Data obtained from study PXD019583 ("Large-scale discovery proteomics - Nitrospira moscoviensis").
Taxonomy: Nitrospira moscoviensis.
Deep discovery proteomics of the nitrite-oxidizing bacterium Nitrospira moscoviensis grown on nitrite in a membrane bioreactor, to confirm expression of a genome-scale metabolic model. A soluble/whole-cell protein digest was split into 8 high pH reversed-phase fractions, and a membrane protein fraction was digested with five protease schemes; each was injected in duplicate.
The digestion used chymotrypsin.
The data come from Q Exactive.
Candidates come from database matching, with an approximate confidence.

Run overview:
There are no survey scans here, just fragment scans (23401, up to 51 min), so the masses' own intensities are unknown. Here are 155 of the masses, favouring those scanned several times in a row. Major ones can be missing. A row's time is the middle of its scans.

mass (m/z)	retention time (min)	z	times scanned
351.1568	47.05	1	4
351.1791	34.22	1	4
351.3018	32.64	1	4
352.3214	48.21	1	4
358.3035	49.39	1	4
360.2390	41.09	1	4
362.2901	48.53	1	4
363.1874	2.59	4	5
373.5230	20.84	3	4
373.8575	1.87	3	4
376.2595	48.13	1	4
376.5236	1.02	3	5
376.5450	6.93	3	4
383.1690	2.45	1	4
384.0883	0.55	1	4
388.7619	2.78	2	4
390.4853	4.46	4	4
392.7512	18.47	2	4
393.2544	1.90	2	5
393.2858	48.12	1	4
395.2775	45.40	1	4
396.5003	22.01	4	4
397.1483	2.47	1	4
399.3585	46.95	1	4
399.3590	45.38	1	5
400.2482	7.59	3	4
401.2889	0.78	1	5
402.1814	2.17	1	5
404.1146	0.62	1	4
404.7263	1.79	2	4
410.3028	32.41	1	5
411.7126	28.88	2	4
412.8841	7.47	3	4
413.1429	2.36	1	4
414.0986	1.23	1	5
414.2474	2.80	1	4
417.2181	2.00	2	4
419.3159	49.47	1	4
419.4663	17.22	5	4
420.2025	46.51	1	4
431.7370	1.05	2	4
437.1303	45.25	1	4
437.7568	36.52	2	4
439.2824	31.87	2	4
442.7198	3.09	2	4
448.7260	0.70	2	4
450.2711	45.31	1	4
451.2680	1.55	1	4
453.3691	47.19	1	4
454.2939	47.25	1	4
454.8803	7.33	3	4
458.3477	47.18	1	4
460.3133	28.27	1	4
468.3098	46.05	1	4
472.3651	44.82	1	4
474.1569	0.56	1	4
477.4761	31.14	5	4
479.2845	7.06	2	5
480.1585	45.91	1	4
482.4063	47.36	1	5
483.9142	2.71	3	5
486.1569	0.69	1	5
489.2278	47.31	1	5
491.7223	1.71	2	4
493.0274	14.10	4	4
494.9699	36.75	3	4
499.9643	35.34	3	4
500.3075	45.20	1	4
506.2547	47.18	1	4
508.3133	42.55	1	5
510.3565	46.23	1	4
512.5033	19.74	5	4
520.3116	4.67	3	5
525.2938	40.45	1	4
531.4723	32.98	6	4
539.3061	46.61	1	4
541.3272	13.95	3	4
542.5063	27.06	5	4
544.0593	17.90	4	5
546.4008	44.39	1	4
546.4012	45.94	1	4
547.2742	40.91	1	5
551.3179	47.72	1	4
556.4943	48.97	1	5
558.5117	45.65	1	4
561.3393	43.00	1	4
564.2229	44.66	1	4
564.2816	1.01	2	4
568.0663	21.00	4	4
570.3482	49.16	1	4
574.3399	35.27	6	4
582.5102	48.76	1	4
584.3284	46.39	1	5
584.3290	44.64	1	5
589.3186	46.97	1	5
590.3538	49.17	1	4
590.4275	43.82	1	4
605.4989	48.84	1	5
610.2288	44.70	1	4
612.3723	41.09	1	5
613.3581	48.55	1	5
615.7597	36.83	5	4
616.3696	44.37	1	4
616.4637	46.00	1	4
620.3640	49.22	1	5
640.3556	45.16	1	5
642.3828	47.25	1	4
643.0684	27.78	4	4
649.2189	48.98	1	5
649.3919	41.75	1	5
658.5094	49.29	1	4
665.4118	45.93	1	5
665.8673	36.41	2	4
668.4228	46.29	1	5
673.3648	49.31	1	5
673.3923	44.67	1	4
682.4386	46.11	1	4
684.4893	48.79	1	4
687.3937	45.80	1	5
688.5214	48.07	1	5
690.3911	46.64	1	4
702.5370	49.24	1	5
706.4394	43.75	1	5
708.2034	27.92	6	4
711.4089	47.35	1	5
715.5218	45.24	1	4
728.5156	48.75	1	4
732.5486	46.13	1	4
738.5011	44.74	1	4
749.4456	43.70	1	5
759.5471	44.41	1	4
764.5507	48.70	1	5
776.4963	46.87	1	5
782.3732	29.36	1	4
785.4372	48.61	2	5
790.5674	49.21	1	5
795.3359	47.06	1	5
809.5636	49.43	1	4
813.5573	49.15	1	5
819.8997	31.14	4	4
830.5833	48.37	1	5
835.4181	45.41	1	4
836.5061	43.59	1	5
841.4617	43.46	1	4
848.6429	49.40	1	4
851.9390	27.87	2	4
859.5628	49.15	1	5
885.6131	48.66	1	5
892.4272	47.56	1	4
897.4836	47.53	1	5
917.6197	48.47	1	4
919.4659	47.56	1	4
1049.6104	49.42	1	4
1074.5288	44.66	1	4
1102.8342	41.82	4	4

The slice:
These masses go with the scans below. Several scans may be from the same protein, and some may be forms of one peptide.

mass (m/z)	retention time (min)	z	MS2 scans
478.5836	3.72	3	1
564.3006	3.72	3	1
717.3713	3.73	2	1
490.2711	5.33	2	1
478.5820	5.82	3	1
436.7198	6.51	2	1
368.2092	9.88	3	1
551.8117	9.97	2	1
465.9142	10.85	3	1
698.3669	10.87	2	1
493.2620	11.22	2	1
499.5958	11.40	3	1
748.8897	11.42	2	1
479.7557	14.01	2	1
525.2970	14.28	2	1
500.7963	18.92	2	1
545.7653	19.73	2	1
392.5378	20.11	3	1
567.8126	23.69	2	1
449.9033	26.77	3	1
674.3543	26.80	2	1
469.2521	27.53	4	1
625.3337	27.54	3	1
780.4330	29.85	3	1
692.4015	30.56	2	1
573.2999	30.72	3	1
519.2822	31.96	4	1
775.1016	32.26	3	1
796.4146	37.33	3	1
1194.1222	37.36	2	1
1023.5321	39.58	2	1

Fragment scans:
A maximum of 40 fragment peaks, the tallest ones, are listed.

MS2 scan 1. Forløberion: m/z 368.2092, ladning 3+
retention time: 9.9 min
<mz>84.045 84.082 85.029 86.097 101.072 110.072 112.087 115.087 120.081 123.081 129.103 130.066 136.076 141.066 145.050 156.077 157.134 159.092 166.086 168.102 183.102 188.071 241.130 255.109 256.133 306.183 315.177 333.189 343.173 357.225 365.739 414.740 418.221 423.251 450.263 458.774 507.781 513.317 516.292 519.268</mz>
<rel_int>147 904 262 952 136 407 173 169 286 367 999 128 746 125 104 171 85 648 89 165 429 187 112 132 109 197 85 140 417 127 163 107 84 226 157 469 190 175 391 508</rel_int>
Candidate peptides:
1) ADRLKTRGW | high, 99%
Source protein: Lipoprotein (NITMOv2_0584, A0A0K2G7W4)
Fragment matches: {"86.097": "imm(L/I)", "84.082": "imm(K-NH3)", "159.092": "imm(W)", "519.268": "y_4", "458.774": "y_7++", "343.173": "b_3", "516.292": "y_8++", "507.781": "y_8-NH3++", "513.317": "int DRLK", "112.087": "imm(R-NH3)", "450.263": "y_7-NH3++", "315.177": "a_3", "418.221": "y_3"}

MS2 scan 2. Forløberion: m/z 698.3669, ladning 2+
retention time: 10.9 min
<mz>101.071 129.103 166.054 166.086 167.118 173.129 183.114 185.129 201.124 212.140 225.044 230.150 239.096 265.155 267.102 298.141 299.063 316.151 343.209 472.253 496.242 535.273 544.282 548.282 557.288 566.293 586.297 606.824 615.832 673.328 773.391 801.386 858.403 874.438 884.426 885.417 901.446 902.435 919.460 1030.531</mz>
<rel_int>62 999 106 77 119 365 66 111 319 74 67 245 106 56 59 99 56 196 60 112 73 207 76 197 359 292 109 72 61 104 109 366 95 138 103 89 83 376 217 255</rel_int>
Candidate peptides:
1) RSVENSQTKTVF | high, 99%
Source protein: Lipoprotein (NITMOv2_0584, A0A0K2G7W4)
Fragment matches: {"902.435": "b_8", "801.386": "b_7", "557.288": "b_10-H2O++", "566.293": "b_10++", "1030.531": "b_9", "316.151": "int SVE", "874.438": "a_8", "472.253": "b_4", "586.297": "b_5", "773.391": "a_7", "673.328": "b_6", "884.426": "b_8-H2O", "298.141": "int SVE-H2O", "166.086": "y_1", "606.824": "b_11-H2O++", "101.071": "imm(Q)", "615.832": "b_11++", "343.209": "b_3", "265.155": "y_2"}

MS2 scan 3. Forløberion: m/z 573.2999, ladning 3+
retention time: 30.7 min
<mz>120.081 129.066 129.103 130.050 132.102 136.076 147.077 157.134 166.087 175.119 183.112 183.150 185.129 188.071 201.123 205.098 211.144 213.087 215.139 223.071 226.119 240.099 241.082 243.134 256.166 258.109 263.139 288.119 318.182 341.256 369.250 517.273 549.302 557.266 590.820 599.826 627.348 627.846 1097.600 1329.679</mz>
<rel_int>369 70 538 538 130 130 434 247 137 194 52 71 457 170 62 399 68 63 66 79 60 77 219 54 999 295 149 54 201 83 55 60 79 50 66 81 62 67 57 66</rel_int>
Candidate peptides:
1) KDGIDRLIADTMIEQ | fairly high, 90%
Source protein: Lipoprotein (NITMOv2_0584, A0A0K2G7W4)
Fragment matches: {"130.050": "y_1-NH3", "147.077": "y_1", "258.109": "y_2-H2O", "599.826": "b_11++", "549.302": "b_10++", "129.066": "y_1-H2O", "590.820": "b_11-H2O++", "1329.679": "b_12", "226.119": "b_2-H2O", "1097.600": "b_10", "288.119": "int ADT"}

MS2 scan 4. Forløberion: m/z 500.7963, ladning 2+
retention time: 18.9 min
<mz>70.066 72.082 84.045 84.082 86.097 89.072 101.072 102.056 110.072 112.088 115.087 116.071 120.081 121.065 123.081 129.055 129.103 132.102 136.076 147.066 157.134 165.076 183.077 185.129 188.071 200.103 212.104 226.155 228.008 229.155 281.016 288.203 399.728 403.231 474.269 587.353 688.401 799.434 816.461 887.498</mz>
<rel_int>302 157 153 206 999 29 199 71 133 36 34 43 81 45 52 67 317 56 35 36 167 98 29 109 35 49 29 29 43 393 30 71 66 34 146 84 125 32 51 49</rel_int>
Candidate peptides:
1) IAQTLADRL | high, 99%
Source protein: Lipoprotein (NITMOv2_0584, A0A0K2G7W4)
Fragment matches: {"86.097": "imm(L/I)", "101.072": "imm(Q)", "157.134": "a_2", "84.045": "imm(Q-NH3)", "474.269": "y_4", "688.401": "y_6", "185.129": "b_2", "587.353": "y_5", "288.203": "y_2", "399.728": "y_7-H2O++", "132.102": "y_1", "816.461": "y_7", "200.103": "int AQ", "887.498": "y_8", "112.088": "imm(R-NH3)", "403.231": "y_3", "799.434": "y_7-NH3"}

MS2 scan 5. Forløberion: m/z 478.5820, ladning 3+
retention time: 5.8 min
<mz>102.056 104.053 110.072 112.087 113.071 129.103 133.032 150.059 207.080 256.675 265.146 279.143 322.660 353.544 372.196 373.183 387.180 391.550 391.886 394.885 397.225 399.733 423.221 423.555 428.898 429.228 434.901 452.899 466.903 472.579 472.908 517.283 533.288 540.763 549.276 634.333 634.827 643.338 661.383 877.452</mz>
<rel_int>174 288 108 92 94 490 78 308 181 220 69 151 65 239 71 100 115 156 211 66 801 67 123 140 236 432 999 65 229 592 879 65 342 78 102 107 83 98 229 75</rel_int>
Candidate peptides:
1) EDRRSEKGRIGM | high, 99%
Source protein: Lipoprotein (NITMOv2_0584, A0A0K2G7W4)
Fragment matches: {"472.908": "precursor-NH3+++", "397.225": "y_10+++", "472.579": "precursor-H2O+++", "533.288": "y_5", "150.059": "y_1", "104.053": "imm(M)", "661.383": "y_6", "207.080": "y_2", "102.056": "a_1", "279.143": "b_4++", "387.180": "b_6++", "634.333": "b_11-NH3++", "549.276": "b_9-NH3++", "373.183": "a_3", "112.087": "imm(R-NH3)", "877.452": "y_8", "517.283": "y_9++", "322.660": "b_5++"}

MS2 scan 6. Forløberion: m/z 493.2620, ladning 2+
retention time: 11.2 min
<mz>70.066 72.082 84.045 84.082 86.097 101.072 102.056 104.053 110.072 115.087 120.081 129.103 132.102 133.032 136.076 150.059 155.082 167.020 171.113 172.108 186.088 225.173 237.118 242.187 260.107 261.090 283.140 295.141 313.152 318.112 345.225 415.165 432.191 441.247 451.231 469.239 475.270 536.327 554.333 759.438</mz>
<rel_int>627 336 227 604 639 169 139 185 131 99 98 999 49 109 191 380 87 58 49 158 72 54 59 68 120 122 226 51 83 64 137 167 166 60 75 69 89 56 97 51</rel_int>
Candidate peptides:
1) LKGGPTPGQM | fairly high, 85%
Source protein: Putative Quinol-cytochrome c reductase, cytochrome b subunit (NITMOv2_0735, A0A0K2G872)
Fragment matches: {"86.097": "imm(L/I)", "70.066": "imm(P)", "84.082": "imm(K-NH3)", "150.059": "y_1", "84.045": "imm(Q-NH3)", "283.140": "int PGQ", "104.053": "imm(M)", "101.072": "imm(Q)", "415.165": "y_4-NH3", "432.191": "y_4", "261.090": "y_2-NH3", "260.107": "y_2-H2O", "554.333": "b_6", "313.152": "int GGPT", "242.187": "b_2", "318.112": "y_3-NH3", "536.327": "b_6-H2O"}

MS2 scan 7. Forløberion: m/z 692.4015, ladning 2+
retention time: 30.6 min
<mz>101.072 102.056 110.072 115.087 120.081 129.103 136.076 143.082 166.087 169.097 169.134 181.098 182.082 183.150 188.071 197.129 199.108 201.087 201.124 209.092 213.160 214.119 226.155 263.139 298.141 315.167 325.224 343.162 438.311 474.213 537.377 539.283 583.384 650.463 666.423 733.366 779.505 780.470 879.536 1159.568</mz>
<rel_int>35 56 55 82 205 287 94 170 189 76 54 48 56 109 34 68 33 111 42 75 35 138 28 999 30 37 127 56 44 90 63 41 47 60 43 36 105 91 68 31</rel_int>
Candidate peptides:
1) AAAEPVKIVIEPF | high, 99%
Source protein: Lipoprotein (NITMOv2_0584, A0A0K2G7W4)
Fragment matches: {"263.139": "y_2", "120.081": "imm(F)", "166.087": "y_1", "143.082": "b_2", "214.119": "b_3", "325.224": "int PVK", "201.087": "int AE", "780.470": "b_8", "115.087": "a_2", "197.129": "int PV", "879.536": "b_9", "537.377": "int PVKIV", "650.463": "int PVKIVI", "102.056": "imm(E)", "343.162": "b_4", "169.134": "int PV-CO", "438.311": "int PVKI", "539.283": "b_6", "315.167": "a_4", "213.160": "int IV", "298.141": "int AEP"}

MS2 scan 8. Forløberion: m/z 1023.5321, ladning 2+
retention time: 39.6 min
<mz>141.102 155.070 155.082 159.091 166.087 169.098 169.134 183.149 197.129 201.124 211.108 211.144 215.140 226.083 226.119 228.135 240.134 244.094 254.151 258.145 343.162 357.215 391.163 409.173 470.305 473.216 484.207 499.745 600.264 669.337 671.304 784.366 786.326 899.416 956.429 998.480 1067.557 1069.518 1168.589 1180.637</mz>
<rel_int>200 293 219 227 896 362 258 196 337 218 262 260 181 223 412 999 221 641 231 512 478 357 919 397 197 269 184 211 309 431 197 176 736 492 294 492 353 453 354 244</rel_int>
Candidate peptides:
1) VAPAGSATDADIVITGVVQDF | fairly high, 90%
Source protein: Lipoprotein (NITMOv2_0584, A0A0K2G7W4)
Fragment matches: {"391.163": "y_3-H2O", "166.087": "y_1", "258.145": "int TGV", "343.162": "int VQD", "1069.518": "b_12", "226.119": "int PAG", "409.173": "y_3", "357.215": "int TGVV", "1168.589": "b_13", "956.429": "b_11", "240.134": "int APA"}

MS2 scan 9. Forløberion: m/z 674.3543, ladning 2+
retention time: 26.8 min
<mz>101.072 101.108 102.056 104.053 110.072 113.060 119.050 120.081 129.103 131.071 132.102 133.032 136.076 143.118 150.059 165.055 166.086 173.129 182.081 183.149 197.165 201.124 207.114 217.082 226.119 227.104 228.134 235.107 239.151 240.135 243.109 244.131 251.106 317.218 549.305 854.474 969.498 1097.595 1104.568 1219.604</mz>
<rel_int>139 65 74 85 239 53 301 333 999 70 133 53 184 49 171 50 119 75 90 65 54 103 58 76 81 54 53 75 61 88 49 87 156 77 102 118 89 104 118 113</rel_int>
Candidate peptides:
1) KDGIDRLIADTM | fairly high, 90%
Source protein: Lipoprotein (NITMOv2_0584, A0A0K2G7W4)
Fragment matches: {"150.059": "y_1", "251.106": "y_2", "1104.568": "y_10", "1219.604": "y_11", "1097.595": "b_10", "549.305": "b_10++", "244.131": "b_2", "104.053": "imm(M)", "226.119": "b_2-H2O", "101.108": "a_1", "227.104": "b_2-NH3"}

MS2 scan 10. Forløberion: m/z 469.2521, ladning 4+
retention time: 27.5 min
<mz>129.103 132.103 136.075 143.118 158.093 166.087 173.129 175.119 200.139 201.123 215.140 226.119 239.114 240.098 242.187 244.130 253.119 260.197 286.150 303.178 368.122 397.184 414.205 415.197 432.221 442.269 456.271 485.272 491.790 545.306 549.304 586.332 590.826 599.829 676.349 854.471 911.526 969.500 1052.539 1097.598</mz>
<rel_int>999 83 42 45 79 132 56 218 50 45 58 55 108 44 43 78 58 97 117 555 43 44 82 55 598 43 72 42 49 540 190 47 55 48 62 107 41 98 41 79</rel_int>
Against scan 3, the neutral mass is about 156.10 Da heavier. Shared peaks include that scan's b_10, b_10++ and b_11++. Moved by the same mass: that scan's y_1 to 303.178 (y_2 here).
Candidate peptides:
1) KDGIDRLIADTMIEQR | high, 99%
Source protein: Lipoprotein (NITMOv2_0584, A0A0K2G7W4)
Fragment matches: {"432.221": "y_3", "303.178": "y_2", "545.306": "y_4", "175.119": "y_1", "549.304": "b_10++", "286.150": "y_2-NH3", "158.093": "y_1-NH3", "1097.598": "b_10", "244.130": "b_2", "456.271": "b_8++", "676.349": "y_5", "590.826": "b_11-H2O++", "226.119": "b_2-H2O", "415.197": "y_3-NH3", "491.790": "b_9++", "599.829": "b_11++", "911.526": "b_8"}

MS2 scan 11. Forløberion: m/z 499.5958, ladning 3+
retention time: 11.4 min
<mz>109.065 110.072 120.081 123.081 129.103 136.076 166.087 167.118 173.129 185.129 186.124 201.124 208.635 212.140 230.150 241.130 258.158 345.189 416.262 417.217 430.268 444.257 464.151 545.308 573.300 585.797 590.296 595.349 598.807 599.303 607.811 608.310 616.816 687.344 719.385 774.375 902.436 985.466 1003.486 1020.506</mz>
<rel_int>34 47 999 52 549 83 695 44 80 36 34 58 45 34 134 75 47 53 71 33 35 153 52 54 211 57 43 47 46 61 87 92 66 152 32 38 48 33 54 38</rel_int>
Compared with scan 2, this peptide measures about 101.05 Da heavier. Recurring here: that scan's y_1. Moved by the same mass: scan 2's b_3 to 444.257 (b_4 here), b_4 to 573.300 (b_5 here), b_5 to 687.344 (b_6 here), b_6 to 774.375 (b_7 here), b_7 to 902.436 (b_8 here).
Candidate peptides:
1) TRSVENSQTKTVF | high, 99%
Source protein: Lipoprotein (NITMOv2_0584, A0A0K2G7W4)
Fragment matches: {"120.081": "imm(F)", "166.087": "y_1", "573.300": "b_5", "444.257": "b_4", "687.344": "b_6", "230.150": "int TK", "608.310": "b_11-H2O++ iso1", "607.811": "b_11-H2O++", "173.129": "int TV-CO", "241.130": "b_2-NH3", "416.262": "a_4", "616.816": "b_11++", "201.124": "int TV", "545.308": "a_5", "1003.486": "b_9", "345.189": "b_3", "902.436": "b_8", "258.158": "b_2", "595.349": "y_5", "774.375": "b_7", "430.268": "int TKTV", "212.140": "int TK-H2O", "985.466": "b_9-H2O"}

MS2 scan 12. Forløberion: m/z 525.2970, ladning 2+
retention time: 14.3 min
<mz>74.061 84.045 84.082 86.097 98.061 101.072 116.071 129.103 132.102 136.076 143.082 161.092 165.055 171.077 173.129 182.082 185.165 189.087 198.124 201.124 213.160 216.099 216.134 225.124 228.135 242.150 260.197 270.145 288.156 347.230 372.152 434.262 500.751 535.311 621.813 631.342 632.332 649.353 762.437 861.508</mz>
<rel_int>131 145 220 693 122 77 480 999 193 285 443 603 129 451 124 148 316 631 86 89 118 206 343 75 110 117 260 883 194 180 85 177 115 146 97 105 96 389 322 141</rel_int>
Candidate peptides:
1) STVINTSSKL | high, 99%
Source protein: Lipoprotein (NITMOv2_0584, A0A0K2G7W4)
Fragment matches: {"270.145": "b_3-H2O", "86.097": "imm(L/I)", "189.087": "b_2", "161.092": "a_2", "171.077": "b_2-H2O", "649.353": "y_6", "216.134": "int SK", "762.437": "y_7", "185.165": "int VI-CO", "260.197": "y_2", "84.082": "imm(K-NH3)", "216.099": "int NT", "288.156": "b_3", "132.102": "y_1", "347.230": "y_3", "434.262": "y_4", "535.311": "y_5", "861.508": "y_8", "74.061": "imm(T)", "173.129": "int TV-CO", "213.160": "int VI", "228.135": "int IN", "631.342": "y_6-H2O", "632.332": "y_6-NH3", "201.124": "int TV", "198.124": "int SK-H2O"}

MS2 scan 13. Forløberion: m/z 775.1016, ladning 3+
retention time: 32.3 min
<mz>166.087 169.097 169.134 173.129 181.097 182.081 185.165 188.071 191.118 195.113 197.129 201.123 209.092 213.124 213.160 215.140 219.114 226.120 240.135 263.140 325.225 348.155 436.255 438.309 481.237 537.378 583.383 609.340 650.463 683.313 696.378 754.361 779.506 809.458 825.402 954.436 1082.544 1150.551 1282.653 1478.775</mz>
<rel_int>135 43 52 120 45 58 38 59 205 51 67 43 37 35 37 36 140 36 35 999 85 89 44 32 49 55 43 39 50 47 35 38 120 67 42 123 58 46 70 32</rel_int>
Relative to scan 7, this peptide measures about 939.49 Da heavier. Recurring here: scan 7's y_1 and y_2. Shifted by that mass: scan 7's b_4 to 1282.653 (b_13 here), b_6 to 1478.775 (b_15 here).
Candidate peptides:
1) SIKPPSAQMAAAEPVKIVIEPF | fairly high, 90%
Source protein: Lipoprotein (NITMOv2_0584, A0A0K2G7W4)
Fragment matches: {"263.140": "y_2", "166.087": "y_1", "173.129": "a_2", "325.225": "int PVK", "1282.653": "b_13", "809.458": "b_8", "197.129": "int PV", "537.378": "int PVKIV", "169.134": "int PV-CO", "195.113": "int PP", "650.463": "int PVKIVI", "201.123": "b_2", "185.165": "int IV-CO", "213.160": "int IV", "1478.775": "b_15", "438.309": "int PVKI"}

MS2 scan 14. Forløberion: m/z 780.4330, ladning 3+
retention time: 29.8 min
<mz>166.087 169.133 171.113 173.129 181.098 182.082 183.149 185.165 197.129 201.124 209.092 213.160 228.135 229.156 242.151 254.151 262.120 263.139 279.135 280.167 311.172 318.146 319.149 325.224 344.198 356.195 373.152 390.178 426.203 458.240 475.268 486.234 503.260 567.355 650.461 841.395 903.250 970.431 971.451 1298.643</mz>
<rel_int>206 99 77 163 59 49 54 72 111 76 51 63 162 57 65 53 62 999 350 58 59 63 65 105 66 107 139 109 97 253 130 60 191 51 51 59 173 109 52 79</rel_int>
Compared with scan 13, this peptide measures about 15.99 Da heavier. Shared peaks include scan 13's b_2, y_1 and y_2. Moved by the same mass: that scan's b_13 to 1298.643.
Candidate peptides:
1) SIKPPSAQM[Oxidation]AAAEPVKIVIEPF | low, 60%
Source protein: Lipoprotein (NITMOv2_0584, A0A0K2G7W4), if the peptide is right
Fragment matches: {"263.139": "y_2", "166.087": "y_1", "173.129": "a_2", "325.224": "int PVK", "1298.643": "b_13", "201.124": "b_2", "650.461": "int PVKIVI"}

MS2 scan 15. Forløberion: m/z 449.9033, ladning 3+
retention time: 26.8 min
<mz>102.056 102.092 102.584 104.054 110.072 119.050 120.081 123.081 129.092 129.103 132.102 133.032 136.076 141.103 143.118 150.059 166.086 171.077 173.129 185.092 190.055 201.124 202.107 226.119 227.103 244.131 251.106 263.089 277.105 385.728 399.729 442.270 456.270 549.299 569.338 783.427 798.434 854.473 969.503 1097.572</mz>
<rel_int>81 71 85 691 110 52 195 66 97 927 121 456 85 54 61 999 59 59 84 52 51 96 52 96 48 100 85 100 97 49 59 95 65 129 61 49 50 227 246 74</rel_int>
The same neutral mass as scan 9, at another charge and at about the same time. The peaks in common include that scan's b_2, b_10++, y_1 and y_2.
Candidate peptides:
1) KDGIDRLIADTM | fairly high, 90%
Source protein: Lipoprotein (NITMOv2_0584, A0A0K2G7W4)
Fragment matches: {"150.059": "y_1", "104.054": "imm(M)", "549.299": "b_10++", "244.131": "b_2", "226.119": "b_2-H2O", "251.106": "y_2", "456.270": "b_8++", "399.729": "b_7++", "227.103": "b_2-NH3"}

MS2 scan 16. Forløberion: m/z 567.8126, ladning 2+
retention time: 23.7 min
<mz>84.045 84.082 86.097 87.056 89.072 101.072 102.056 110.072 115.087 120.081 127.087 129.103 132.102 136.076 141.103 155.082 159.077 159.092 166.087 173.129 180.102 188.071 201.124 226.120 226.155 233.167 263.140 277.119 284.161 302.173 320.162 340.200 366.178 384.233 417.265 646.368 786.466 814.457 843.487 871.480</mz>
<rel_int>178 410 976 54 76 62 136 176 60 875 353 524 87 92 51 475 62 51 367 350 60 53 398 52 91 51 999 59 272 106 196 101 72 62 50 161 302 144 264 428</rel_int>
Candidate peptides:
1) LFRTAGPAGPF via the M+1 peak | high, 99%
Source protein: Putative Quinol-cytochrome c reductase, cytochrome b subunit (NITMOv2_0735, A0A0K2G872)
Fragment matches: {"263.140": "y_2", "86.097": "imm(L/I)", "120.081": "imm(F)", "155.082": "int GP", "871.480": "b_9", "166.087": "y_1", "127.087": "int GP-CO", "786.466": "a_8", "843.487": "a_9", "320.162": "y_3", "646.368": "b_6", "814.457": "b_8", "226.120": "int AGP", "233.167": "a_2", "417.265": "b_3"}

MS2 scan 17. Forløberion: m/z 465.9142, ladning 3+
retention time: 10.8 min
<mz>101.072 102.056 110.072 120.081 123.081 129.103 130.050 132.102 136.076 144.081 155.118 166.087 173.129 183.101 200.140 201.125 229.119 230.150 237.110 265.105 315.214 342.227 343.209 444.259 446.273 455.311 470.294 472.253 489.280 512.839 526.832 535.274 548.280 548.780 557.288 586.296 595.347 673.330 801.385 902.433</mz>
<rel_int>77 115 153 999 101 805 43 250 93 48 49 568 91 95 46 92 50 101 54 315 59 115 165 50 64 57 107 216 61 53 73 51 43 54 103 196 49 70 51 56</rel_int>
Same neutral mass as scan 2, in a different charge state and at about the same time. Recurring here: that scan's b_3, b_4, b_5, b_6, b_7, b_8 and y_1.
Candidate peptides:
1) RSVENSQTKTVF | high, 99%
Source protein: Lipoprotein (NITMOv2_0584, A0A0K2G7W4)
Fragment matches: {"120.081": "imm(F)", "166.087": "y_1", "472.253": "b_4", "586.296": "b_5", "343.209": "b_3", "102.056": "imm(E)", "557.288": "b_10-H2O++", "230.150": "int TK", "201.125": "int TV", "173.129": "int TV-CO", "101.072": "imm(Q)", "673.330": "b_6", "315.214": "a_3", "902.433": "b_8", "801.385": "b_7", "444.259": "a_4", "229.119": "int VE", "595.347": "y_5"}

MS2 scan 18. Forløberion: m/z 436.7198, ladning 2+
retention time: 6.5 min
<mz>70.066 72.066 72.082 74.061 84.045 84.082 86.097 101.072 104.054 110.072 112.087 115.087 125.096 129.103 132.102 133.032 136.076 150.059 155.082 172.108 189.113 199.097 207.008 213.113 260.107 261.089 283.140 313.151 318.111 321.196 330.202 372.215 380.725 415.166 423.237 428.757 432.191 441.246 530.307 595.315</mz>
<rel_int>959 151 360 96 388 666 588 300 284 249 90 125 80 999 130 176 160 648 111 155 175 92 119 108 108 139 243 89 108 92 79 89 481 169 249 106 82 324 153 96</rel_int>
Relative to scan 6, the neutral mass is about 113.08 Da lighter. Shared peaks include that scan's y_1 and y_4. Moved by the same mass: scan 6's b_6 to 441.246 (b_5 here).
Candidate peptides:
1) KGGPTPGQM | fairly high, 85%
Source protein: Putative Quinol-cytochrome c reductase, cytochrome b subunit (NITMOv2_0735, A0A0K2G872)
Fragment matches: {"70.066": "imm(P)", "84.082": "imm(K-NH3)", "150.059": "y_1", "84.045": "imm(Q-NH3)", "441.246": "b_5", "101.072": "imm(Q)", "104.054": "imm(M)", "423.237": "b_5-H2O", "283.140": "int PGQ", "415.166": "y_4-NH3", "261.089": "y_2-NH3", "260.107": "y_2-H2O", "318.111": "y_3-NH3", "595.315": "b_7", "74.061": "imm(T)", "313.151": "int GGPT", "432.191": "y_4"}

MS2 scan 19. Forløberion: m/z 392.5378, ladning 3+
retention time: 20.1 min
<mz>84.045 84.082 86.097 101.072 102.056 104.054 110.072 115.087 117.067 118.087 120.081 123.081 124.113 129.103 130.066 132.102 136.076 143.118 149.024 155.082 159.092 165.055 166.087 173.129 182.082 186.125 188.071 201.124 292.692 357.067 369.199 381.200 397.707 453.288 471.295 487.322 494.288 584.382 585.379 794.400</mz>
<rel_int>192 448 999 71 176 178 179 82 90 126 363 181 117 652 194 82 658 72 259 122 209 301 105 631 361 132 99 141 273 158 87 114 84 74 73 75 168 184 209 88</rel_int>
Candidate peptides:
1) RSHLWGGVTY | fairly high, 90%
Source protein: Lipoprotein (NITMOv2_0584, A0A0K2G7W4)
Fragment matches: {"86.097": "imm(L/I)", "136.076": "imm(Y)", "182.082": "y_1", "159.092": "imm(W)", "110.072": "imm(H)", "494.288": "b_4", "381.200": "b_3", "794.400": "b_7", "369.199": "b_6++", "397.707": "b_7++"}

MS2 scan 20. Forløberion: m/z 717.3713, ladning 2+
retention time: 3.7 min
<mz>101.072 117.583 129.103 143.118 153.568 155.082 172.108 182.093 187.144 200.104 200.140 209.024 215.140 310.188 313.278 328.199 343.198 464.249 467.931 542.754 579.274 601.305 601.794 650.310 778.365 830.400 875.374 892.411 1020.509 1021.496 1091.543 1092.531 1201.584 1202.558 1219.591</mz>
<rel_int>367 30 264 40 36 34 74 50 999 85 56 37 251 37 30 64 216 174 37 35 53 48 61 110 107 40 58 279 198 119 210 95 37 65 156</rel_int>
Candidate peptides:
1) TIQAKNQADRSTT | high, 99%
Source protein: Lipoprotein (NITMOv2_0584, A0A0K2G7W4)
Fragment matches: {"187.144": "a_2", "101.072": "imm(Q)", "892.411": "y_8", "215.140": "b_2", "343.198": "b_3", "1091.543": "y_10", "1020.509": "y_9", "464.249": "y_4", "1219.591": "y_11", "650.310": "y_6", "778.365": "y_7", "200.104": "int QA", "172.108": "int QA-CO", "328.199": "int QAK", "601.794": "y_11-NH3++", "875.374": "y_8-NH3", "200.140": "int AK", "579.274": "y_5", "601.305": "y_11-H2O++", "1201.584": "y_11-H2O"}

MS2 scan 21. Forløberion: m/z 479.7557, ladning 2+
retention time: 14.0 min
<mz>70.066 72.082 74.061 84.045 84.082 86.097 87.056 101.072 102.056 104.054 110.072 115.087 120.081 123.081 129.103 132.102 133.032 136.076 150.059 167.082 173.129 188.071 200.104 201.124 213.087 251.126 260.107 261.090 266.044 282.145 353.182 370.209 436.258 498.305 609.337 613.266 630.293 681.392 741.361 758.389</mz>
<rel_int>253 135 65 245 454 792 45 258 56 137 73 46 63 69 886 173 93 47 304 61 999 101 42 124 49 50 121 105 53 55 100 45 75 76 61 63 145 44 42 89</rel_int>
Candidate peptides:
1) SIKPPSAQM | high, 99%
Source protein: Lipoprotein (NITMOv2_0584, A0A0K2G7W4)
Fragment matches: {"173.129": "a_2", "86.097": "imm(L/I)", "84.082": "imm(K-NH3)", "150.059": "y_1", "101.072": "imm(Q)", "70.066": "imm(P)", "84.045": "imm(Q-NH3)", "630.293": "y_6", "104.054": "imm(M)", "201.124": "b_2", "260.107": "y_2-H2O", "261.090": "y_2-NH3", "353.182": "int PPSA", "758.389": "y_7", "613.266": "y_6-NH3", "282.145": "int PPS", "681.392": "b_7", "741.361": "y_7-NH3", "200.104": "int AQ"}

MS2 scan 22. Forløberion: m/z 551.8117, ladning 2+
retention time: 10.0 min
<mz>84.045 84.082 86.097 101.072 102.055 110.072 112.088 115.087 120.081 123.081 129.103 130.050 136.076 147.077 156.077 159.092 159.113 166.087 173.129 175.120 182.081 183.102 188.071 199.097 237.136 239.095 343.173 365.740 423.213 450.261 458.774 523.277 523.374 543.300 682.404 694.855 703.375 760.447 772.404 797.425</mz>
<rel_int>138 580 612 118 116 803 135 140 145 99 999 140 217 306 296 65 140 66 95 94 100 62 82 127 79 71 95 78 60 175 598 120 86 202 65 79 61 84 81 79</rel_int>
Candidate peptides:
1) ADRLKTRGW | fairly high, 90%
Source protein: Lipoprotein (NITMOv2_0584, A0A0K2G7W4)
Fragment matches: {"86.097": "imm(L/I)", "458.774": "y_7++", "84.082": "imm(K-NH3)", "543.300": "precursor-NH3++", "450.261": "y_7-NH3++", "112.088": "imm(R-NH3)", "343.173": "b_3", "760.447": "y_6", "159.092": "imm(W)"}

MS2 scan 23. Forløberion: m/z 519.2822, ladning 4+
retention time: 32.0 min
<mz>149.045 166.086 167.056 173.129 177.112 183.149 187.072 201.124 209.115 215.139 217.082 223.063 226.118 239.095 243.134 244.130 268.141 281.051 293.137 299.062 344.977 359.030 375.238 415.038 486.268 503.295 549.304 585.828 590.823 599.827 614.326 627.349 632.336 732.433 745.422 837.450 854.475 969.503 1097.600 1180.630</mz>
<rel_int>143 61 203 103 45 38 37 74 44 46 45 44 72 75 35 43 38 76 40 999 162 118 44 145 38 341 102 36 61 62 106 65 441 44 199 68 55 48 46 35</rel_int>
Compared with scan 10, the neutral mass is about 200.12 Da heavier. The peaks in common include scan 10's b_2, b_10, b_10++ and b_11++. Moved by the same mass: that scan's y_1 to 375.238 (y_3 here), y_2 to 503.295 (y_4 here), y_3 to 632.336 (y_5 here), y_4 to 745.422 (y_6 here).
Candidate peptides:
1) KDGIDRLIADTMIEQRSL | fairly high, 90%
Source protein: Lipoprotein (NITMOv2_0584, A0A0K2G7W4)
Fragment matches: {"632.336": "y_5", "503.295": "y_4", "745.422": "y_6", "614.326": "y_5-H2O", "549.304": "b_10++", "201.124": "y_2-H2O", "226.118": "b_2-H2O", "599.827": "b_11++", "590.823": "b_11-H2O++", "1097.600": "b_10", "375.238": "y_3", "244.130": "b_2", "486.268": "y_4-NH3", "1180.630": "b_11-H2O"}

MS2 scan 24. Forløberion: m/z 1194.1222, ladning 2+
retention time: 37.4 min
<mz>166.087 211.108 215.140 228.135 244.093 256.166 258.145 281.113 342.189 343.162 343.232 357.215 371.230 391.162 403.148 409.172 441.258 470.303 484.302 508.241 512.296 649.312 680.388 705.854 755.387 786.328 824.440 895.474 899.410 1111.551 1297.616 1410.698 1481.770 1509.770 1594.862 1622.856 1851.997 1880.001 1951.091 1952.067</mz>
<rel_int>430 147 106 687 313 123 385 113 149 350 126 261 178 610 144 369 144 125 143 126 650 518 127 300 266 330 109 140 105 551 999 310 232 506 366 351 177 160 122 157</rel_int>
Relative to scan 8, this peptide measures about 341.18 Da heavier. The peaks in common include that scan's y_1 and y_3. Shifted by that mass: that scan's b_11 to 1297.616 (b_14 here), b_12 to 1410.698 (b_15 here), b_13 to 1509.770 (b_16 here).
Candidate peptides:
1) NARVAPAGSATDADIVITGVVQDF | high, 99%
Source protein: Lipoprotein (NITMOv2_0584, A0A0K2G7W4)
Fragment matches: {"1297.616": "b_14", "228.135": "int VQ", "512.296": "b_5", "391.162": "y_3-H2O", "1111.551": "b_12", "649.312": "b_14++", "1509.770": "b_16", "166.087": "y_1", "258.145": "int TGV", "409.172": "y_3", "1594.862": "a_17", "1622.856": "b_17", "343.162": "int VQD", "244.093": "int QD", "1410.698": "b_15", "705.854": "b_15++", "755.387": "b_16++", "357.215": "int TGVV", "1481.770": "a_16", "371.230": "int VITG", "1851.997": "a_20", "1880.001": "b_20", "342.189": "b_3", "403.148": "int TDAD", "441.258": "b_4", "484.302": "a_5", "895.474": "b_10", "680.388": "b_7", "508.241": "y_4", "256.166": "int GVV", "281.113": "y_2", "824.440": "b_9", "215.140": "int IT"}

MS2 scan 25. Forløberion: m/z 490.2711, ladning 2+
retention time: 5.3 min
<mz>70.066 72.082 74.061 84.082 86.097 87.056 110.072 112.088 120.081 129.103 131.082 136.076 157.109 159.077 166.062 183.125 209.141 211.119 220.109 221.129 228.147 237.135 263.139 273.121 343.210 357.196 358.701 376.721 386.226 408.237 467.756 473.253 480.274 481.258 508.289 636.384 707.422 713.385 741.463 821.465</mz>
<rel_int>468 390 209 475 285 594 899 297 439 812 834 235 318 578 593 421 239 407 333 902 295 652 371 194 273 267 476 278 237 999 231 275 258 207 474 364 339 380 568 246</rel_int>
Candidate peptides:
1) SANAKSRVF | high, 99%
Source protein: Lipoprotein (NITMOv2_0584, A0A0K2G7W4)
Fragment matches: {"131.082": "a_2", "87.056": "imm(N)", "159.077": "b_2", "84.082": "imm(K-NH3)", "508.289": "y_4", "120.081": "imm(F)", "72.082": "imm(V)", "636.384": "y_5", "707.422": "y_6", "112.088": "imm(R-NH3)", "343.210": "int SRV", "821.465": "y_7", "273.121": "b_3"}

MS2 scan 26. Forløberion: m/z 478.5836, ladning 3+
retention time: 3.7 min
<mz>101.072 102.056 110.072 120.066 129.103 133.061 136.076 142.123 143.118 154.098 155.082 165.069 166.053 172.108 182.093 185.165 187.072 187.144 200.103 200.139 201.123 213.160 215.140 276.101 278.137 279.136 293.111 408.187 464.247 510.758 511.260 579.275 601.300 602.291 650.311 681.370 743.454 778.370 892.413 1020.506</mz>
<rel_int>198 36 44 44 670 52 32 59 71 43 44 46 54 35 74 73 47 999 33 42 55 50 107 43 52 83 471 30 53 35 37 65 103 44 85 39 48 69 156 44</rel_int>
The same neutral mass as scan 20, in a different charge state and at about the same time. Recurring here: that scan's b_2, y_4, y_5, y_6, y_7, y_8 and y_9.
Candidate peptides:
1) TIQAKNQADRSTT | high, 99%
Source protein: Lipoprotein (NITMOv2_0584, A0A0K2G7W4)
Fragment matches: {"187.144": "a_2", "101.072": "imm(Q)", "892.413": "y_8", "215.140": "b_2", "601.300": "y_11-H2O++", "650.311": "y_6", "778.370": "y_7", "579.275": "y_5", "464.247": "y_4", "187.072": "int AD", "120.066": "y_1", "1020.506": "y_9", "200.139": "int AK", "511.260": "y_9++ iso1", "102.056": "y_1-H2O", "172.108": "int QA-CO", "510.758": "y_9++", "200.103": "int QA"}

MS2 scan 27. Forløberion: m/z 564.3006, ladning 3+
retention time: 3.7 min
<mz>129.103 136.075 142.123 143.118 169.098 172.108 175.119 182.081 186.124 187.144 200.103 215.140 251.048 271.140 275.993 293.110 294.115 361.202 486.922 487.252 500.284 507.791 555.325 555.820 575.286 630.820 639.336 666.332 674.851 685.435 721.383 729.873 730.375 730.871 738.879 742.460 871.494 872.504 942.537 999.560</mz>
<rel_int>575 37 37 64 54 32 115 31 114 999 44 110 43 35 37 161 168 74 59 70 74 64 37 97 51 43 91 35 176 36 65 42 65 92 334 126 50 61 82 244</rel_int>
Candidate peptides:
1) TIQAKNQADRSTTTR | fairly high, 90%
Source protein: Lipoprotein (NITMOv2_0584, A0A0K2G7W4)
Fragment matches: {"187.144": "a_2", "738.879": "y_13++", "674.851": "y_12++", "175.119": "y_1", "215.140": "b_2", "730.871": "y_13-NH3++ iso1", "639.336": "y_11++", "361.202": "y_6++", "730.375": "y_13-NH3++", "575.286": "y_10++", "200.103": "int QA", "630.820": "y_11-NH3++", "729.873": "y_13-H2O++", "666.332": "y_12-NH3++", "172.108": "int QA-CO"}

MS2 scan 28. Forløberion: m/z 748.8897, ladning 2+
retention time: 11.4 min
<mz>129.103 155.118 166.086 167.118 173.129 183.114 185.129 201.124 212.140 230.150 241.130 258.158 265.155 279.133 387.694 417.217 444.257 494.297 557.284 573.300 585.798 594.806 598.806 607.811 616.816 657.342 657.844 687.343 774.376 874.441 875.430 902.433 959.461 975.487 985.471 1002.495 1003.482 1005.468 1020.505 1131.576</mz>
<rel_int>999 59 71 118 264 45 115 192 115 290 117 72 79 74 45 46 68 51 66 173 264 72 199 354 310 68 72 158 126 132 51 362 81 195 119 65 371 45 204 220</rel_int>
Same neutral mass as scan 11, in a different charge state and at about the same time. The peaks in common include scan 11's b_4, b_5, b_6, b_7, b_8, b_9, b_11++ and y_1.
Candidate peptides:
1) TRSVENSQTKTVF | high, 99%
Source protein: Lipoprotein (NITMOv2_0584, A0A0K2G7W4)
Fragment matches: {"1003.482": "b_9", "902.433": "b_8", "607.811": "b_11-H2O++", "616.816": "b_11++", "230.150": "int TK", "173.129": "int TV-CO", "1131.576": "b_10", "975.487": "a_9", "201.124": "int TV", "573.300": "b_5", "687.343": "b_6", "874.441": "a_8", "774.376": "b_7", "985.471": "b_9-H2O", "241.130": "b_2-NH3", "212.140": "int TK-H2O", "265.155": "y_2", "657.844": "b_12-NH3++", "258.158": "b_2", "166.086": "y_1", "657.342": "b_12-H2O++", "444.257": "b_4", "557.284": "b_10-H2O++", "494.297": "y_4", "387.694": "b_7++", "183.114": "int TV-H2O"}

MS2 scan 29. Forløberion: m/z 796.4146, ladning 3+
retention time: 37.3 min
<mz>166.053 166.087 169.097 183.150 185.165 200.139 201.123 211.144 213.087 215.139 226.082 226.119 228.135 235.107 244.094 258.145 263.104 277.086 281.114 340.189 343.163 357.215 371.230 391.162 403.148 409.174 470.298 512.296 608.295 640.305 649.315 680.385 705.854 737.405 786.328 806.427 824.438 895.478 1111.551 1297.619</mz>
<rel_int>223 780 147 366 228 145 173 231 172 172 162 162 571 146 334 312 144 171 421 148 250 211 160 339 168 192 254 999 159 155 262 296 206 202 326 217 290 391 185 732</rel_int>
The same neutral mass as scan 24, at another charge and at about the same time. Recurring here: scan 24's b_10, b_12, b_14, b_14++, b_15++, y_1, y_2 and y_3.
Candidate peptides:
1) NARVAPAGSATDADIVITGVVQDF | fairly high, 90%
Source protein: Lipoprotein (NITMOv2_0584, A0A0K2G7W4)
Fragment matches: {"512.296": "b_5", "166.087": "y_1", "1297.619": "b_14", "228.135": "int VQ", "281.114": "y_2", "895.478": "b_10", "391.162": "y_3-H2O", "244.094": "int QD", "258.145": "int TGV", "680.385": "b_7", "824.438": "b_9", "649.315": "b_14++", "343.163": "int VQD", "806.427": "b_9-H2O", "357.215": "int TGVV", "705.854": "b_15++", "737.405": "b_8", "409.174": "y_3", "1111.551": "b_12", "215.139": "int IT", "403.148": "int TDAD", "226.119": "int PAG", "371.230": "int VITG", "640.305": "b_14-H2O++", "169.097": "int AP", "200.139": "int VQ-CO", "263.104": "y_2-H2O"}

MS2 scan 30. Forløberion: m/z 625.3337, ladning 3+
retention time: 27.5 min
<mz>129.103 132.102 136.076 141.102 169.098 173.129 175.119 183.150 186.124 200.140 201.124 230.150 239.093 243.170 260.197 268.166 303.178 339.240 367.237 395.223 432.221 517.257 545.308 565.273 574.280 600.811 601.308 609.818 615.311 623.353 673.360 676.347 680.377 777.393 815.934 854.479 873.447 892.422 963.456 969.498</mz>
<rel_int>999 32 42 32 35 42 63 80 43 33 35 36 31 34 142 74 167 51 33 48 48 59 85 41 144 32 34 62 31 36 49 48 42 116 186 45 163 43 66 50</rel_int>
Same neutral mass as scan 10, at another charge and at about the same time. The peaks in common include scan 10's y_1, y_2, y_3, y_4 and y_5.
Candidate peptides:
1) KDGIDRLIADTMIEQR | high, 99%
Source protein: Lipoprotein (NITMOv2_0584, A0A0K2G7W4)
Fragment matches: {"815.934": "y_14++", "303.178": "y_2", "873.447": "y_15++", "777.393": "y_6", "545.308": "y_4", "963.456": "y_8", "175.119": "y_1", "432.221": "y_3", "676.347": "y_5", "892.422": "y_7"}

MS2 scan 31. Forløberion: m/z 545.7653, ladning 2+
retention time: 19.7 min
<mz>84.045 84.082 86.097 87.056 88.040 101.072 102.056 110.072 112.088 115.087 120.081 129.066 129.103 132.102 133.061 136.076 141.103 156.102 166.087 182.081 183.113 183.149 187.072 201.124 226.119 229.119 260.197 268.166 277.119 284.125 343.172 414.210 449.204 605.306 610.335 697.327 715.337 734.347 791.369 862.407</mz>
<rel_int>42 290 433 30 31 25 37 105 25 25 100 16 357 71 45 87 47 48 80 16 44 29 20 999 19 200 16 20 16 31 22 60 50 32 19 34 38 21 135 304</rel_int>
Candidate peptides:
1) DIAGERPGEF | high, 98%
Source protein: Lipoprotein (NITMOv2_0584, A0A0K2G7W4)
Fragment matches: {"201.124": "a_2", "86.097": "imm(L/I)", "862.407": "y_8", "229.119": "b_2", "791.369": "y_7", "120.081": "imm(F)", "166.087": "y_1", "414.210": "int AGER", "449.204": "y_4", "84.045": "imm(E-H2O)", "102.056": "imm(E)", "605.306": "y_5", "284.125": "int PGE", "88.040": "a_1", "112.088": "imm(R-NH3)", "101.072": "int AG-CO", "343.172": "int GER", "734.347": "y_6", "187.072": "int GE", "277.119": "y_2-H2O", "129.066": "int AG"}

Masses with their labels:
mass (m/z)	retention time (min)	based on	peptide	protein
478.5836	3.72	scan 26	TIQAKNQADRSTT	Lipoprotein (A0A0K2G7W4)
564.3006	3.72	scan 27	TIQAKNQADRSTTTR	Lipoprotein (A0A0K2G7W4)
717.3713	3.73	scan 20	TIQAKNQADRSTT	Lipoprotein (A0A0K2G7W4)
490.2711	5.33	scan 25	SANAKSRVF	Lipoprotein (A0A0K2G7W4)
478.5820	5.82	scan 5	EDRRSEKGRIGM	Lipoprotein (A0A0K2G7W4)
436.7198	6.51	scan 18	KGGPTPGQM	Putative Quinol-cytochrome c reductase, cytochrome b subunit (A0A0K2G872)
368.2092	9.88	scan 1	ADRLKTRGW	Lipoprotein (A0A0K2G7W4)
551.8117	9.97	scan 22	ADRLKTRGW	Lipoprotein (A0A0K2G7W4)
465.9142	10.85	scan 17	RSVENSQTKTVF	Lipoprotein (A0A0K2G7W4)
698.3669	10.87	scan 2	RSVENSQTKTVF	Lipoprotein (A0A0K2G7W4)
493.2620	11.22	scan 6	LKGGPTPGQM	Putative Quinol-cytochrome c reductase, cytochrome b subunit (A0A0K2G872)
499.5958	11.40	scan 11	TRSVENSQTKTVF	Lipoprotein (A0A0K2G7W4)
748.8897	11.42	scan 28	TRSVENSQTKTVF	Lipoprotein (A0A0K2G7W4)
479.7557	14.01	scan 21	SIKPPSAQM	Lipoprotein (A0A0K2G7W4)
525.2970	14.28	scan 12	STVINTSSKL	Lipoprotein (A0A0K2G7W4)
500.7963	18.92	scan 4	IAQTLADRL	Lipoprotein (A0A0K2G7W4)
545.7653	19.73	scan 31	DIAGERPGEF	Lipoprotein (A0A0K2G7W4)
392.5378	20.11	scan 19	RSHLWGGVTY	Lipoprotein (A0A0K2G7W4)
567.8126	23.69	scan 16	LFRTAGPAGPF via the M+1 peak	Putative Quinol-cytochrome c reductase, cytochrome b subunit (A0A0K2G872)
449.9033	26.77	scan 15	KDGIDRLIADTM	Lipoprotein (A0A0K2G7W4)
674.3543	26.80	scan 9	KDGIDRLIADTM	Lipoprotein (A0A0K2G7W4)
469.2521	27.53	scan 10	KDGIDRLIADTMIEQR	Lipoprotein (A0A0K2G7W4)
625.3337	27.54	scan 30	KDGIDRLIADTMIEQR	Lipoprotein (A0A0K2G7W4)
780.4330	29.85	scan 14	SIKPPSAQM[Oxidation]AAAEPVKIVIEPF (uncertain)	Lipoprotein (A0A0K2G7W4), if the peptide is right
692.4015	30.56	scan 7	AAAEPVKIVIEPF	Lipoprotein (A0A0K2G7W4)
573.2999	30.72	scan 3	KDGIDRLIADTMIEQ	Lipoprotein (A0A0K2G7W4)
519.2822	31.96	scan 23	KDGIDRLIADTMIEQRSL	Lipoprotein (A0A0K2G7W4)
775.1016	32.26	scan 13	SIKPPSAQMAAAEPVKIVIEPF	Lipoprotein (A0A0K2G7W4)
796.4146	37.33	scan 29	NARVAPAGSATDADIVITGVVQDF	Lipoprotein (A0A0K2G7W4)
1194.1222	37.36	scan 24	NARVAPAGSATDADIVITGVVQDF	Lipoprotein (A0A0K2G7W4)
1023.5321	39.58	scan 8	VAPAGSATDADIVITGVVQDF	Lipoprotein (A0A0K2G7W4)

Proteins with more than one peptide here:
- Scans 1, 2, 3, 4, 5, 7, 8, 9, 10, 11, 12, 13, 15, 17, 19, 20, 21, 22, 23, 24, 25, 26, 27, 28, 29, 30 and 31: 20 peptides of Lipoprotein (NITMOv2_0584, A0A0K2G7W4). These scans cover residues 33-76, 78-101, 107-175 and 191-208 of its 212 residues. Scan 14 may belong here too.
- Scans 6, 16 and 18: 3 peptides of Putative Quinol-cytochrome c reductase, cytochrome b subunit (NITMOv2_0735, A0A0K2G872). These scans cover residues 185-194 and 221-231 of its 373 residues.